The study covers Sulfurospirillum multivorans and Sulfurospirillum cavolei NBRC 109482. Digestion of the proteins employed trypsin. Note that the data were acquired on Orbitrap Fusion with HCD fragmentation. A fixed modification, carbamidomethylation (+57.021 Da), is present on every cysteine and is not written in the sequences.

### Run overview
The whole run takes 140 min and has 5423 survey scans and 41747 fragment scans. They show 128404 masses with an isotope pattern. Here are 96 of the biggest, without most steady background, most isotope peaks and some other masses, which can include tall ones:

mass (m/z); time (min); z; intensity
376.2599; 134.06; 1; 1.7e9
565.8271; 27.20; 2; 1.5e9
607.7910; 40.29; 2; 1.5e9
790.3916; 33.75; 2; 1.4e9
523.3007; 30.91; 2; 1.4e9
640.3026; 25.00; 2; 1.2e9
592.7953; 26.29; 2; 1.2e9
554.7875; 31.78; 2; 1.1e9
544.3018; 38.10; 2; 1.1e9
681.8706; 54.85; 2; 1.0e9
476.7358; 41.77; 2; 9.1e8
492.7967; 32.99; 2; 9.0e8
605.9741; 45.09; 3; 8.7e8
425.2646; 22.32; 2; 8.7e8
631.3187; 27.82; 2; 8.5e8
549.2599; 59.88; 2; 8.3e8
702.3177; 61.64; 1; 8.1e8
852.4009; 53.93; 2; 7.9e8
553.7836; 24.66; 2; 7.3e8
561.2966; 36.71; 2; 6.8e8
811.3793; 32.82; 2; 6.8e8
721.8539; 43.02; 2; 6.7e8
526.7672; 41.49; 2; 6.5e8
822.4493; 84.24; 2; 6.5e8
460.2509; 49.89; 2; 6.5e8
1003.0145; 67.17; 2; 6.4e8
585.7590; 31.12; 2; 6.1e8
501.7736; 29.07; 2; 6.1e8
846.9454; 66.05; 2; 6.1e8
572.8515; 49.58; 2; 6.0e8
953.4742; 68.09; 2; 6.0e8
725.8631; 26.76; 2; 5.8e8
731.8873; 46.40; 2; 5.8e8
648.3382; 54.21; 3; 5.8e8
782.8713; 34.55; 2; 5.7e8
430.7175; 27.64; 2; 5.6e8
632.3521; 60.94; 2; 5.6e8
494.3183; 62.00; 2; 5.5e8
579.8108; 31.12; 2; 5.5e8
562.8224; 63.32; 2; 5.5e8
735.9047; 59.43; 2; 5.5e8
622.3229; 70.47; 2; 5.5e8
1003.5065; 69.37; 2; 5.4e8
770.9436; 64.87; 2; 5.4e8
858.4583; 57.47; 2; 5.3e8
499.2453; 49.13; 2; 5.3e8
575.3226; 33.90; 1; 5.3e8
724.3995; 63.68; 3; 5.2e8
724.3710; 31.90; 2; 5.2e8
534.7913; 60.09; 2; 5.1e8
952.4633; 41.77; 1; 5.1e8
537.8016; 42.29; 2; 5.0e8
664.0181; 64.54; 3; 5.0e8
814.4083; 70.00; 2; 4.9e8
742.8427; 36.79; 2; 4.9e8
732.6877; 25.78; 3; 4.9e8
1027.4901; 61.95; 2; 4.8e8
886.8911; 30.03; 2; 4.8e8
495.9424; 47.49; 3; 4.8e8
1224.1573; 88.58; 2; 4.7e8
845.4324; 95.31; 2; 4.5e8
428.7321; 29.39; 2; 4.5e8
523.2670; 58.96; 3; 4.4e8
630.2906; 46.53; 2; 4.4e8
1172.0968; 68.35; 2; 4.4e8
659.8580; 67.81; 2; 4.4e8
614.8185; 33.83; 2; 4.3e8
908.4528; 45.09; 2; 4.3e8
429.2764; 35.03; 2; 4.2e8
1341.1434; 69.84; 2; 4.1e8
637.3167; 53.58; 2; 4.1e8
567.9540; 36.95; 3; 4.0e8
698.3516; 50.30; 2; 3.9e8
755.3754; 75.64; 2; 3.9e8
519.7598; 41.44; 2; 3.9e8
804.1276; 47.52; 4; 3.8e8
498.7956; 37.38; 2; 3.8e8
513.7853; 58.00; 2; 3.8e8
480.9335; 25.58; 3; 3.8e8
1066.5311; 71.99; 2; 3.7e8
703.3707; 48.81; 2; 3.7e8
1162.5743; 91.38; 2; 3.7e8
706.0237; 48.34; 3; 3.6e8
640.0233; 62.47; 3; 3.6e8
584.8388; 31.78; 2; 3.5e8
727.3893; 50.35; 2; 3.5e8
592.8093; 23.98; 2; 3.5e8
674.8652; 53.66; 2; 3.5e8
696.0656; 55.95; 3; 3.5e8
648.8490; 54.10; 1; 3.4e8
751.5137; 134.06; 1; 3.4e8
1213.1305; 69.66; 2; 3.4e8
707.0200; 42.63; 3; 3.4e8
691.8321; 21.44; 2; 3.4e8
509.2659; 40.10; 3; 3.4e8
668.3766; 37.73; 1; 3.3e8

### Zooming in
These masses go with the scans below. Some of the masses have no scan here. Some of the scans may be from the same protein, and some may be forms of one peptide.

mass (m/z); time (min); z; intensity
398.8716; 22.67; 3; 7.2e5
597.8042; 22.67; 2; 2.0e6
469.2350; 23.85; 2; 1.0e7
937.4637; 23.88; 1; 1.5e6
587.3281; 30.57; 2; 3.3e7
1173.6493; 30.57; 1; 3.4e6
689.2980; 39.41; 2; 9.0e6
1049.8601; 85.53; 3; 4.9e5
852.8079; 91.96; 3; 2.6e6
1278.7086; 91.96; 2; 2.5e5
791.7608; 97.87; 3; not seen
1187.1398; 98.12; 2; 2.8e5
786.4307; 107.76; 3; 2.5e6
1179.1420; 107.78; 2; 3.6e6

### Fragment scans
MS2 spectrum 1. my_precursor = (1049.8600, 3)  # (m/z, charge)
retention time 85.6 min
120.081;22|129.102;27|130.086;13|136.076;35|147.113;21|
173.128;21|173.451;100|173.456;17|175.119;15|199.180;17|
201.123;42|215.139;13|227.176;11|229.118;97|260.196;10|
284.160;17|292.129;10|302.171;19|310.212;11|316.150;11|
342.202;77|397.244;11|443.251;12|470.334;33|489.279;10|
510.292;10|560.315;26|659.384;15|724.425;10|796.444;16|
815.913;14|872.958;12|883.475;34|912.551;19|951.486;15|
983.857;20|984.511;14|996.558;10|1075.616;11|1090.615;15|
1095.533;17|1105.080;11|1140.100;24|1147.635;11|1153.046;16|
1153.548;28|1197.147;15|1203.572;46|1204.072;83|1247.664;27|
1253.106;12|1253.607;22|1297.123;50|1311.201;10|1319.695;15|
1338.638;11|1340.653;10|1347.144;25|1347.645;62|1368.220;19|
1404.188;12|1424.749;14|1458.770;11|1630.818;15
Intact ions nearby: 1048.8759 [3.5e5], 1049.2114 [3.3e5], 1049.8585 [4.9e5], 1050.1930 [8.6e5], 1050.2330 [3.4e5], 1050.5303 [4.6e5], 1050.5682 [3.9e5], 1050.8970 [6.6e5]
Assigned peaks: y1 at 175.119 | y4 at 489.279 | y5 at 560.315 | y6 at 659.384 | y7 at 796.444 | y8 at 883.475 | y9 at 996.558 | y13 at 1458.770 | y15 at 1630.818 | y15^2 at 815.913 | y18^2 at 951.486 | y20^2 at 1095.533 | y21^2 at 1153.046 | y22^2 at 1203.572 | y23^2 at 1253.106 | y25^2 at 1347.144 | b2 at 229.118 | b3 at 342.202 | y25-NH3^2 at 1338.638 | b7-H2O at 724.425 | a2 at 201.123 | ITS-H2O internal at 284.160 | ITS internal at 302.171 | VTD internal at 316.150 | imm(F) at 120.081 | y21^2 M+1 at 1153.548 | y22^2 M+1 at 1204.072 | y23^2 M+1 at 1253.607 | y25^2 M+1 at 1347.645
Peptide: VEIITSVTDCQSALGDSFDLLSHVANVTR
Confidence: firm

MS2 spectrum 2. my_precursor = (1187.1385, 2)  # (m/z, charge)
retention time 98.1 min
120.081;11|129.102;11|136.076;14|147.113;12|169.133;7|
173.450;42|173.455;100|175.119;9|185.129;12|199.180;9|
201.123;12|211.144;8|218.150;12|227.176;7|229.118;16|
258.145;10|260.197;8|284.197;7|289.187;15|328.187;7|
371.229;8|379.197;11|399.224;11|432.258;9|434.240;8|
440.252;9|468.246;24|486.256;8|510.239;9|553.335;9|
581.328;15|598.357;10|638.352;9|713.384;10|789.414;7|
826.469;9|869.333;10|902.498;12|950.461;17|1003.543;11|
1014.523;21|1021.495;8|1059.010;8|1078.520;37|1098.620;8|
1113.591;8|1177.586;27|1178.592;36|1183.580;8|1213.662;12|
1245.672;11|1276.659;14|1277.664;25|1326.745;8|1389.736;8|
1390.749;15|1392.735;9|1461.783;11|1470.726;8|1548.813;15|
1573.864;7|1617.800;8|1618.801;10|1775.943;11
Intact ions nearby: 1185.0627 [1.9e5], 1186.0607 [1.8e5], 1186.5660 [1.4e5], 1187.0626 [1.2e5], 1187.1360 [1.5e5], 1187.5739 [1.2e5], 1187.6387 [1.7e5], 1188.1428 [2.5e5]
Assigned peaks: y1 at 147.113 | y2 at 218.150 | y3 at 289.187 | y9 at 950.461 | y10 at 1021.495 | y11 at 1078.520 | y12 at 1177.586 | y13 at 1276.659 | y14 at 1389.736 | b2 at 229.118 | b4 at 399.224 | b5 at 486.256 | b8 at 713.384 | b9 at 826.469 | y1-H2O at 129.102 | y11-CH4SO at 1014.523 | y12-CH4SO at 1113.591 | b5-H2O at 468.246 | b6-H2O at 581.328 | b7-H2O at 638.352 | a2 at 201.123 | a4 at 371.229 | LGS internal at 258.145 | LLG internal at 284.197 | y12 M+1 at 1178.592
Peptide: DLLGSIGGLSALVVGAGEM(ox)SQLAAK
Confidence: firm

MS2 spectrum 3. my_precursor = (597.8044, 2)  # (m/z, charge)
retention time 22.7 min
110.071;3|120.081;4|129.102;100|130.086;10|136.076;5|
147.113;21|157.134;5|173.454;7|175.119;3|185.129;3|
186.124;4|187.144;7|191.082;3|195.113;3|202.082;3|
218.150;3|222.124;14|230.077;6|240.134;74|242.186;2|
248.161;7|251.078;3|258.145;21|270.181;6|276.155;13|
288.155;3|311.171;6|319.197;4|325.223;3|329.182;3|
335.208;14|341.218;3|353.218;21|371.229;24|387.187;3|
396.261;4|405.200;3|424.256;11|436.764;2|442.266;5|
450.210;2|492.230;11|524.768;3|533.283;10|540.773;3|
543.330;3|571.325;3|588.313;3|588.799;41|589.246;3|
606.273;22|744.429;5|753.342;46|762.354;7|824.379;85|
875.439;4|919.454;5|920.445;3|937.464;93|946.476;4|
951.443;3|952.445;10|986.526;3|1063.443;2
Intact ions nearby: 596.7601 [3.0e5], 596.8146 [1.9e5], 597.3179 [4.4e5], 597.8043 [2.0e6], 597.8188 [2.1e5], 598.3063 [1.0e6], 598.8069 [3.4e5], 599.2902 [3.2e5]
Assigned peaks: y1 at 147.113 | y2 at 276.155 | y3 at 405.200 | y4 at 492.230 | y5 at 606.273 | y6 at 753.342 | y7 at 824.379 | y8 at 937.464 | y9^2 at 533.283 | b2 at 258.145 | b3 at 371.229 | b4 at 442.266 | b8 at 919.454 | y1-H2O at 129.102 | y1-NH3 at 130.086 | y3-H2O at 387.187 | y5-NH3 at 589.246 | y8-NH3 at 920.445 | y9-NH3^2 at 524.768 | b2-H2O at 240.134 | b3-H2O at 353.218 | b4-H2O at 424.256 | b5-H2O at 571.325 | parent-H2O^2 at 588.799 | LA-CO internal at 157.134 | LA internal at 185.129 | NS internal at 202.082 | KL internal at 242.186 | imm(F) at 120.081
Peptide: EKLAFNSEEK
Confidence: firm

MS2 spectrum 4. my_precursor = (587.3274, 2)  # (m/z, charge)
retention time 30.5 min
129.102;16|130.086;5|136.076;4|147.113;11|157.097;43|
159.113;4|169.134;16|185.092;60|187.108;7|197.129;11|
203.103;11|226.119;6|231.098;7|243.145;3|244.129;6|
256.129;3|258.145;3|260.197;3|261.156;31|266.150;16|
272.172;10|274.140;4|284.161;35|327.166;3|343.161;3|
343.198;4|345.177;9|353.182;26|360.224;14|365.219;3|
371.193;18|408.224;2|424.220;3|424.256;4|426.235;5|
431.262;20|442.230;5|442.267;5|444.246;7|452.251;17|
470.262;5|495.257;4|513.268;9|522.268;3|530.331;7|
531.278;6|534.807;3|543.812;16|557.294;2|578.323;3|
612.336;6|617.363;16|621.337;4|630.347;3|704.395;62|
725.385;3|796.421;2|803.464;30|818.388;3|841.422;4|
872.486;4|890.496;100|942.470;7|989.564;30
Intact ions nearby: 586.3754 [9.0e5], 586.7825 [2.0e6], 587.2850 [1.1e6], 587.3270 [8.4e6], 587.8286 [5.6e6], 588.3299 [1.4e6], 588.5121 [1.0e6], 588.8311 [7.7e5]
Assigned peaks: y1 at 147.113 | y2 at 261.156 | y3 at 360.224 | y4 at 431.262 | y5 at 530.331 | y6 at 617.363 | y7 at 704.395 | y8 at 803.464 | y9 at 890.496 | y10 at 989.564 | y11^2 at 543.812 | b2 at 185.092 | b3 at 284.161 | b4 at 371.193 | b5 at 470.262 | b6 at 557.294 | y1-H2O at 129.102 | y1-NH3 at 130.086 | y2-H2O at 243.145 | y2-NH3 at 244.129 | y3-NH3 at 343.198 | y9-H2O at 872.486 | y11-H2O^2 at 534.807 | b3-H2O at 266.150 | b4-H2O at 353.182 | b5-H2O at 452.251 | b8-H2O at 725.385 | b9-H2O at 796.421 | a2 at 157.097 | a5 at 442.267 | parent-H2O^2 at 578.323 | VS-CO internal at 159.113 | PV-CO internal at 169.134 | VS internal at 187.108 | PV internal at 197.129 | SVS-H2O internal at 256.129 | SVA internal at 258.145 | SVS internal at 274.140 | SSVA internal at 345.177
Peptide: SPVSVSSVAVNK
Confidence: firm

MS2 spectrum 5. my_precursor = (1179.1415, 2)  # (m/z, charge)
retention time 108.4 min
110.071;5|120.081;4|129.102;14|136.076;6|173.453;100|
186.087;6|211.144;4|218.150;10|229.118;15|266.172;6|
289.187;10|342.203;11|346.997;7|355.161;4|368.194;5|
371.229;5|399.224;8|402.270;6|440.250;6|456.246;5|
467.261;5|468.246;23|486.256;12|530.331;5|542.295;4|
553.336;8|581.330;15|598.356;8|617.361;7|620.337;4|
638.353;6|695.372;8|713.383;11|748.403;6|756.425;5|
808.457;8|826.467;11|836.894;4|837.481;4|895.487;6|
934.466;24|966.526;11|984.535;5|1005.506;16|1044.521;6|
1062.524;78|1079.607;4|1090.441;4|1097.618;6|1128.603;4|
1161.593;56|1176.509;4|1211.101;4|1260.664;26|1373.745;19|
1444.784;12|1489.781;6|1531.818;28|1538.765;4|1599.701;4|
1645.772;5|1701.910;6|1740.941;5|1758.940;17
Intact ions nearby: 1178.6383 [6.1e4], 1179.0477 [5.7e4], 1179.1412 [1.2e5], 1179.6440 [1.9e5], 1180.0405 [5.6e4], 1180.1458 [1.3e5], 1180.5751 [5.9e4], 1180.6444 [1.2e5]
Against scan 2, the neutral mass is about 15.99 Da lighter. Recurring here: that scan's b2, b4, b5, b8, b9, y2 and y3. Moved by the same mass: scan 2's y9 to 934.466, y10 to 1005.506, y11 to 1062.524, y12 to 1161.593, y13 to 1260.664.
Assigned peaks: y2 at 218.150 | y3 at 289.187 | y4 at 402.270 | y5 at 530.331 | y6 at 617.361 | y7 at 748.403 | y9 at 934.466 | y10 at 1005.506 | y11 at 1062.524 | y12 at 1161.593 | y13 at 1260.664 | y14 at 1373.745 | y15 at 1444.784 | y16 at 1531.818 | y18 at 1701.910 | y19 at 1758.940 | b2 at 229.118 | b3 at 342.203 | b4 at 399.224 | b5 at 486.256 | b8 at 713.383 | b9 at 826.467 | b11 at 984.535 | b12 at 1097.618 | y1-H2O at 129.102 | y11-H2O at 1044.521 | b5-H2O at 468.246 | b6-H2O at 581.330 | b7-H2O at 638.353 | b8-H2O at 695.372 | b9-H2O at 808.457 | b10-H2O at 895.487 | b11-H2O at 966.526 | b12-H2O at 1079.607 | a4 at 371.229 | GAG internal at 186.087
Peptide: DLLGSIGGLSALVVGAGEMSQLAAK
Confidence: firm

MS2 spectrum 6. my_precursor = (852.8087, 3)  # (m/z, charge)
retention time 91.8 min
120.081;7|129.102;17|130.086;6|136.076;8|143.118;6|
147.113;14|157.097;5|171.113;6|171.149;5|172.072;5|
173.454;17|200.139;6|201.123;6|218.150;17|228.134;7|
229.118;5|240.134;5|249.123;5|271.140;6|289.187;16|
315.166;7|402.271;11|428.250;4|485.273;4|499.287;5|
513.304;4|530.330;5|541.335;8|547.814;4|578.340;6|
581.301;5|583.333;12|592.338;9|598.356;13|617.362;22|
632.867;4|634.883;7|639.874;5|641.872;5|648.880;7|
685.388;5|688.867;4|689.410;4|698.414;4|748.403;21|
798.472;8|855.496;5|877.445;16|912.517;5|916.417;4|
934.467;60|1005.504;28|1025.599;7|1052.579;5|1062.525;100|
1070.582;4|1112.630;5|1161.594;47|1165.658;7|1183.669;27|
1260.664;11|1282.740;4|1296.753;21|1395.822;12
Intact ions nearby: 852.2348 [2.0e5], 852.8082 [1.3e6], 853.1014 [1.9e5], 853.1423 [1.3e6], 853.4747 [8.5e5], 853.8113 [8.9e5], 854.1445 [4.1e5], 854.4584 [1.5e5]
Compared with scan 5, this peptide measures about 199.14 Da heavier. The peaks in common include scan 5's y5, y6, y7, y9, y10, y11, y12 and y13. Moved by the same mass: that scan's b2 to 428.250 (b4 here), b3 to 541.335 (b5 here), b4 to 598.356 (b6 here), b5 to 685.388 (b7 here), b8 to 912.517 (b10 here).
Assigned peaks: y1 at 147.113 | y2 at 218.150 | y3 at 289.187 | y4 at 402.271 | y5 at 530.330 | y6 at 617.362 | y7 at 748.403 | y8 at 877.445 | y9 at 934.467 | y10 at 1005.504 | y11 at 1062.525 | y12 at 1161.594 | y12^2 at 581.301 | y13 at 1260.664 | b2 at 200.139 | b3 at 315.166 | b4 at 428.250 | b5 at 541.335 | b6 at 598.356 | b7 at 685.388 | b8 at 798.472 | b9 at 855.496 | b10 at 912.517 | b11 at 1025.599 | b11^2 at 513.304 | b12 at 1112.630 | b13 at 1183.669 | b13^2 at 592.338 | b14 at 1296.753 | b14^2 at 648.880 | b15 at 1395.822 | b15^2 at 698.414 | y1-H2O at 129.102 | y1-NH3 at 130.086 | y2-NH3 at 201.123 | b12-H2O^2 at 547.814 | b13-H2O at 1165.658 | b13-H2O^2 at 583.333 | b14-H2O^2 at 639.874 | b15-H2O^2 at 689.410 | LG-CO internal at 143.118 | VG internal at 157.097 | LG internal at 171.113 | IGG internal at 228.134 | DL internal at 229.118
Peptide: AKDLLGSIGGLSALVVGAGEMSQLAAK
Confidence: firm

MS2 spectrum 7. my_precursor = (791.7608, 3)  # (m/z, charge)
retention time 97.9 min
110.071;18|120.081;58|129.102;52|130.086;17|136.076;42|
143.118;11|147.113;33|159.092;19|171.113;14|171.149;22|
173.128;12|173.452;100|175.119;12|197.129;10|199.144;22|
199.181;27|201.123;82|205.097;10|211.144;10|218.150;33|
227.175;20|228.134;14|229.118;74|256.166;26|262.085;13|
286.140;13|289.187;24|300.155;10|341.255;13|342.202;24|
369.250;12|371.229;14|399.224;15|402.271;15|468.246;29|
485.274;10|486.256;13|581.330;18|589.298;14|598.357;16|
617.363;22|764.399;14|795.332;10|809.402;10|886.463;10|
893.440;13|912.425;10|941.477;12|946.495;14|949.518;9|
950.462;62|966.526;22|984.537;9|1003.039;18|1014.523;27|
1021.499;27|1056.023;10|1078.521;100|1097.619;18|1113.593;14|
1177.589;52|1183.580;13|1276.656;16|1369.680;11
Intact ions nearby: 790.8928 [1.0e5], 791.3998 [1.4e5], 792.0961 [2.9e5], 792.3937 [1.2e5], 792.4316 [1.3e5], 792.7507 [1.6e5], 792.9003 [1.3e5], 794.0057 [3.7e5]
Same neutral mass as scan 2, in a different charge state and at about the same time. Shared peaks include scan 2's y1, y2, y3, y9, y10, y11, y12 and y13.
Assigned peaks: y1 at 147.113 | y2 at 218.150 | y3 at 289.187 | y4 at 402.271 | y6 at 617.363 | y7 at 764.399 | y8 at 893.440 | y9 at 950.462 | y10 at 1021.499 | y11 at 1078.521 | y12 at 1177.589 | y12^2 at 589.298 | y13 at 1276.656 | b2 at 229.118 | b3 at 342.202 | b4 at 399.224 | b5 at 486.256 | b11 at 984.537 | b12 at 1097.619 | y1-H2O at 129.102 | y1-NH3 at 130.086 | y9-CH4SO at 886.463 | y11-CH4SO at 1014.523 | y12-CH4SO at 1113.593 | b5-H2O at 468.246 | b6-H2O at 581.330 | b11-H2O at 966.526 | a2 at 201.123 | a4 at 371.229 | LG-CO internal at 143.118 | LG internal at 171.113 | VV-CO internal at 171.149 | VV internal at 199.144 | LL-CO internal at 199.181 | LL internal at 227.175 | IGG internal at 228.134 | VVG internal at 256.166 | LVVG internal at 369.250
Peptide: DLLGSIGGLSALVVGAGEM(ox)SQLAAK
Confidence: firm

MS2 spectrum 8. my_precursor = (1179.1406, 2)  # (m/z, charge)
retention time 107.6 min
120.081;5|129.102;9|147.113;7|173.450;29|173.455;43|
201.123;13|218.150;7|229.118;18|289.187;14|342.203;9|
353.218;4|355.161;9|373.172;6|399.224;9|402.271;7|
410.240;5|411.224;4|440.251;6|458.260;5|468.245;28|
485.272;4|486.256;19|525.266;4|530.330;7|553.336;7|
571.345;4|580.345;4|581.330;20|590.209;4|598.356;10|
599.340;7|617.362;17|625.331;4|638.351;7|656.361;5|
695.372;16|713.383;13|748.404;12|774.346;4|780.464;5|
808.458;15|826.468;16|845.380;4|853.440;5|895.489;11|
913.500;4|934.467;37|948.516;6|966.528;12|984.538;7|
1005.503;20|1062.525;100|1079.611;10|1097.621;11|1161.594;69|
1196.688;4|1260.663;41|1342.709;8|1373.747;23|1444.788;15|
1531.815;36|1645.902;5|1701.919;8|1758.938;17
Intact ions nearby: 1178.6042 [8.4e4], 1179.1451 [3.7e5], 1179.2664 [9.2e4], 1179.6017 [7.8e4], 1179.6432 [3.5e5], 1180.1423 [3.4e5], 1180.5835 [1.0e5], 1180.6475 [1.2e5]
Same precursor as scan 5. The peaks in common include scan 5's y11, y12, y13, y14, y15, y16, y18 and y19.
Assigned peaks: y1 at 147.113 | y2 at 218.150 | y3 at 289.187 | y4 at 402.271 | y5 at 530.330 | y6 at 617.362 | y7 at 748.404 | y9 at 934.467 | y10 at 1005.503 | y11 at 1062.525 | y12 at 1161.594 | y13 at 1260.663 | y14 at 1373.747 | y15 at 1444.788 | y16 at 1531.815 | y18 at 1701.919 | y19 at 1758.938 | b2 at 229.118 | b3 at 342.203 | b4 at 399.224 | b5 at 486.256 | b6 at 599.340 | b7 at 656.361 | b8 at 713.383 | b9 at 826.468 | b10 at 913.500 | b11 at 984.538 | b12 at 1097.621 | b13 at 1196.688 | y1-H2O at 129.102 | b5-H2O at 468.245 | b6-H2O at 581.330 | b7-H2O at 638.351 | b8-H2O at 695.372 | b9-H2O at 808.458 | b10-H2O at 895.489 | b11-H2O at 966.528 | b12-H2O at 1079.611 | a2 at 201.123 | a5 at 458.260 | a6 at 571.345
Peptide: DLLGSIGGLSALVVGAGEMSQLAAK
Confidence: firm

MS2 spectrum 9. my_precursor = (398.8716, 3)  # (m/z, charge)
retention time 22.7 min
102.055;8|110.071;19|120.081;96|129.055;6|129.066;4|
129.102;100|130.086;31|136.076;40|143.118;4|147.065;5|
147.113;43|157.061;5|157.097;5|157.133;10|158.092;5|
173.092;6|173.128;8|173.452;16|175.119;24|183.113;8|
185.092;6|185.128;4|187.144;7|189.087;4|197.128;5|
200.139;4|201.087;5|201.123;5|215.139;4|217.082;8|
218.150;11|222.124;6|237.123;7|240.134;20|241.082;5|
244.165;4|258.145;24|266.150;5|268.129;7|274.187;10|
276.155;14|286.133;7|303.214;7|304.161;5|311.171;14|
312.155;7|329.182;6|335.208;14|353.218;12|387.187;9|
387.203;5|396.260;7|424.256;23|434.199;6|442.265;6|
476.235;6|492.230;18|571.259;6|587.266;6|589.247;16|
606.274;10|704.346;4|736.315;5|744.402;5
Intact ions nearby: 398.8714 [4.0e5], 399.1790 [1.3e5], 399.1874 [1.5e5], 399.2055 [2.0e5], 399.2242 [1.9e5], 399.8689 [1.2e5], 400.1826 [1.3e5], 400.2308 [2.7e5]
The same neutral mass as scan 3, at another charge and at about the same time. Shared peaks include that scan's b2, b4, y1, y2, y4 and y5.
Assigned peaks: y1 at 147.113 | y2 at 276.155 | y4 at 492.230 | y5 at 606.274 | b2 at 258.145 | b4 at 442.265 | y1-H2O at 129.102 | y1-NH3 at 130.086 | y3-H2O at 387.187 | y5-NH3 at 589.247 | y6-NH3 at 736.315 | b2-H2O at 240.134 | b3-H2O at 353.218 | b4-H2O at 424.256 | a1 at 102.055 | LA-CO internal at 157.133 | LA internal at 185.128 | SE-CO internal at 189.087 | SE internal at 217.082 | imm(F) at 120.081
Peptide: EKLAFNSEEK
Confidence: firm

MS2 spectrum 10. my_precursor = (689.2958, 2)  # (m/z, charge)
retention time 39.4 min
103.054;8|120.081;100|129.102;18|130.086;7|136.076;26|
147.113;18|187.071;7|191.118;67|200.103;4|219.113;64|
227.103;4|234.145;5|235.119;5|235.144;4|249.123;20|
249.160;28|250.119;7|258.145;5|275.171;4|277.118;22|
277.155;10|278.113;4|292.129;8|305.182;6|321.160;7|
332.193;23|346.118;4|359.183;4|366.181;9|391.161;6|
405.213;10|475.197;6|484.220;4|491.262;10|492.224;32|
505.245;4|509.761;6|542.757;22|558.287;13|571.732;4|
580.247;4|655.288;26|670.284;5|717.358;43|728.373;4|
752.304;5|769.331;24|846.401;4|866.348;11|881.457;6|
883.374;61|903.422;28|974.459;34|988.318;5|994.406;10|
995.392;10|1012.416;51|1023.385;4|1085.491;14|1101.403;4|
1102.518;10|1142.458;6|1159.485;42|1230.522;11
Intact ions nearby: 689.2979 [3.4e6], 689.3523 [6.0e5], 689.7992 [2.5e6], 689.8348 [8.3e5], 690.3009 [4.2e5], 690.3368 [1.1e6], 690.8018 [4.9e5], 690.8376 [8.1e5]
Assigned peaks: y1 at 147.113 | y2 at 275.171 | y3 at 332.193 | y4 at 492.224 | y5 at 655.288 | y6 at 769.331 | y7 at 883.374 | y8 at 1012.416 | y9 at 1159.485 | y9^2 at 580.247 | y10 at 1230.522 | b2 at 219.113 | b3 at 366.181 | y1-H2O at 129.102 | y1-NH3 at 130.086 | y2-NH3 at 258.145 | y4-NH3 at 475.197 | y6-NH3 at 752.304 | y7-NH3 at 866.348 | y8-H2O at 994.406 | y8-NH3 at 995.392 | y9-NH3 at 1142.458 | y9-NH3^2 at 571.732 | a2 at 191.118 | FE-CO internal at 249.123 | NY-CO internal at 250.119 | FE internal at 277.118 | NY internal at 278.113 | CGQ internal at 346.118 | FEN internal at 391.161 | imm(F) at 120.081 | imm(Y) at 136.076
Peptide: FAFENNYCGQK
Confidence: firm
Likely interfering peptide: LYQAGEPEWASK (2+, m/z 689.84): y2 at 234.145 | b2 at 277.155 | y3 at 305.182 | b3 at 405.213 | y4 at 491.262 | y6 at 717.358 | y7 at 846.401 | y8 at 903.422 | y9 at 974.459 | y10 at 1102.518

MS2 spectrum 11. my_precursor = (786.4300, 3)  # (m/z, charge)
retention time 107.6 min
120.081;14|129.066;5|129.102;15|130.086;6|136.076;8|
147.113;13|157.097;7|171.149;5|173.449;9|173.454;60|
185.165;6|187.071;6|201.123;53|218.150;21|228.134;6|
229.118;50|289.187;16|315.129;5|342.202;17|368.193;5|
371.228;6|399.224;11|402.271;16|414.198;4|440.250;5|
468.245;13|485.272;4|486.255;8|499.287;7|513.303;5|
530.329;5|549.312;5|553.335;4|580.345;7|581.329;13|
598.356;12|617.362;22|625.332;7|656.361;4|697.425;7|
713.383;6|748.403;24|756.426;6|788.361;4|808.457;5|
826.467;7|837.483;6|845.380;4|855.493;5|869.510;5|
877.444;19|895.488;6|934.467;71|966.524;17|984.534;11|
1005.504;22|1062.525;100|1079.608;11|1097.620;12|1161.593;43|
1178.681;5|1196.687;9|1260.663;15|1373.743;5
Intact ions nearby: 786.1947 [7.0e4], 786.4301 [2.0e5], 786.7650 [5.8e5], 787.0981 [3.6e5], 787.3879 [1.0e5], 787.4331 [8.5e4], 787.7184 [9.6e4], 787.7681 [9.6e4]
The same neutral mass as scan 5, at another charge. The peaks in common include scan 5's y6, y7, y9, y10, y11, y12, y13 and y14.
Assigned peaks: y1 at 147.113 | y2 at 218.150 | y3 at 289.187 | y4 at 402.271 | y5 at 530.329 | y6 at 617.362 | y7 at 748.403 | y8 at 877.444 | y9 at 934.467 | y10 at 1005.504 | y11 at 1062.525 | y12 at 1161.593 | y13 at 1260.663 | y14 at 1373.743 | b2 at 229.118 | b3 at 342.202 | b4 at 399.224 | b5 at 486.255 | b7 at 656.361 | b8 at 713.383 | b9 at 826.467 | b11 at 984.534 | b12 at 1097.620 | b13 at 1196.687 | y1-H2O at 129.102 | y1-NH3 at 130.086 | y5-NH3 at 513.303 | b5-H2O at 468.245 | b6-H2O at 581.329 | b9-H2O at 808.457 | b10-H2O at 895.488 | b11-H2O at 966.524 | b12-H2O at 1079.608 | b13-H2O at 1178.681 | a2 at 201.123 | a4 at 371.228 | GA internal at 129.066 | VG internal at 157.097 | GE internal at 187.071 | IGG internal at 228.134 | GAGE internal at 315.129
Peptide: DLLGSIGGLSALVVGAGEMSQLAAK
Confidence: firm

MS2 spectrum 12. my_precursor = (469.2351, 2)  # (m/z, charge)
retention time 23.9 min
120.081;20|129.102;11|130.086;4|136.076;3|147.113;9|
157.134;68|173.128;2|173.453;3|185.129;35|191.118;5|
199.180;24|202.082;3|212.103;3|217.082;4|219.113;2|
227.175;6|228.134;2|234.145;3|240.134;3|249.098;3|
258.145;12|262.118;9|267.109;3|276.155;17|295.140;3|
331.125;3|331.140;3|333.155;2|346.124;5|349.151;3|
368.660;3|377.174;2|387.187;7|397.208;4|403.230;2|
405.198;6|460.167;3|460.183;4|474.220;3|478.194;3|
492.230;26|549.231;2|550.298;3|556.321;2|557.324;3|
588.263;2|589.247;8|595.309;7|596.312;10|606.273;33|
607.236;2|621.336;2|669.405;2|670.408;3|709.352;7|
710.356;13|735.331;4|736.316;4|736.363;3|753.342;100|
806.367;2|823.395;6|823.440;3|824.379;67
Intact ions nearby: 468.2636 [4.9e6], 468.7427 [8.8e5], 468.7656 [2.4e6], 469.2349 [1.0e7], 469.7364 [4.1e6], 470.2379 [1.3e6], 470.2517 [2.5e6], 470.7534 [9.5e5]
Against scan 9, the neutral mass is about 257.14 Da lighter. Recurring here: scan 9's y1, y2, y4 and y5. Moved by the same mass: that scan's b4 to 185.129 (b2 here).
Assigned peaks: y1 at 147.113 | y2 at 276.155 | y3 at 405.198 | y4 at 492.230 | y5 at 606.273 | y6 at 753.342 | y6^2 at 377.174 | y7 at 824.379 | b2 at 185.129 | y1-H2O at 129.102 | y1-NH3 at 130.086 | y2-H2O at 258.145 | y3-H2O at 387.187 | y4-H2O at 474.220 | y5-H2O at 588.263 | y5-NH3 at 589.247 | y6-H2O at 735.331 | y6-NH3 at 736.316 | y6-NH3^2 at 368.660 | y7-H2O at 806.367 | a2 at 157.134 | AF-CO internal at 191.118 | NS internal at 202.082 | SE internal at 217.082 | AF internal at 219.113 | FN internal at 262.118 | NSE internal at 331.125 | FNS-H2O internal at 331.140 | AFN internal at 333.155 | SEE internal at 346.124 | FNS internal at 349.151 | NSEE internal at 460.167 | FNSE internal at 478.194 | imm(F) at 120.081
Peptide: LAFNSEEK
Confidence: firm

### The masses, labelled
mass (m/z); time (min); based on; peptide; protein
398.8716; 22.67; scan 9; EKLAFNSEEK; hemA
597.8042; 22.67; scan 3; EKLAFNSEEK; hemA
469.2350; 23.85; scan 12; LAFNSEEK; hemA
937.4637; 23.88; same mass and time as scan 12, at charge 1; LAFNSEEK; hemA
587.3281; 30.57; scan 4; SPVSVSSVAVNK; hemA
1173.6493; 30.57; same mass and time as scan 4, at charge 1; SPVSVSSVAVNK; hemA
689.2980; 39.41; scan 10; FAFENNYCGQK; hemA
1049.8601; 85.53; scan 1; VEIITSVTDCQSALGDSFDLLSHVANVTR; hemA
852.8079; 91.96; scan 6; AKDLLGSIGGLSALVVGAGEMSQLAAK; hemA
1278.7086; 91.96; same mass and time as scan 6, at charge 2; AKDLLGSIGGLSALVVGAGEMSQLAAK; hemA
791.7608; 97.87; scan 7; DLLGSIGGLSALVVGAGEM(ox)SQLAAK; hemA
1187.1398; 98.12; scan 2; DLLGSIGGLSALVVGAGEM(ox)SQLAAK; hemA
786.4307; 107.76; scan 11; DLLGSIGGLSALVVGAGEMSQLAAK; hemA
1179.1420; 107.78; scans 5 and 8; DLLGSIGGLSALVVGAGEMSQLAAK; hemA

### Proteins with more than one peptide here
- Scans 1, 2, 3, 4, 5, 6, 7, 8, 9, 10, 11 and 12: 7 peptides of Glutamyl-tRNA reductase (hemA, A0AA86ALY6). These scans cover residues 19-28, 54-82, 128-138 and 162-200 of its 434 residues.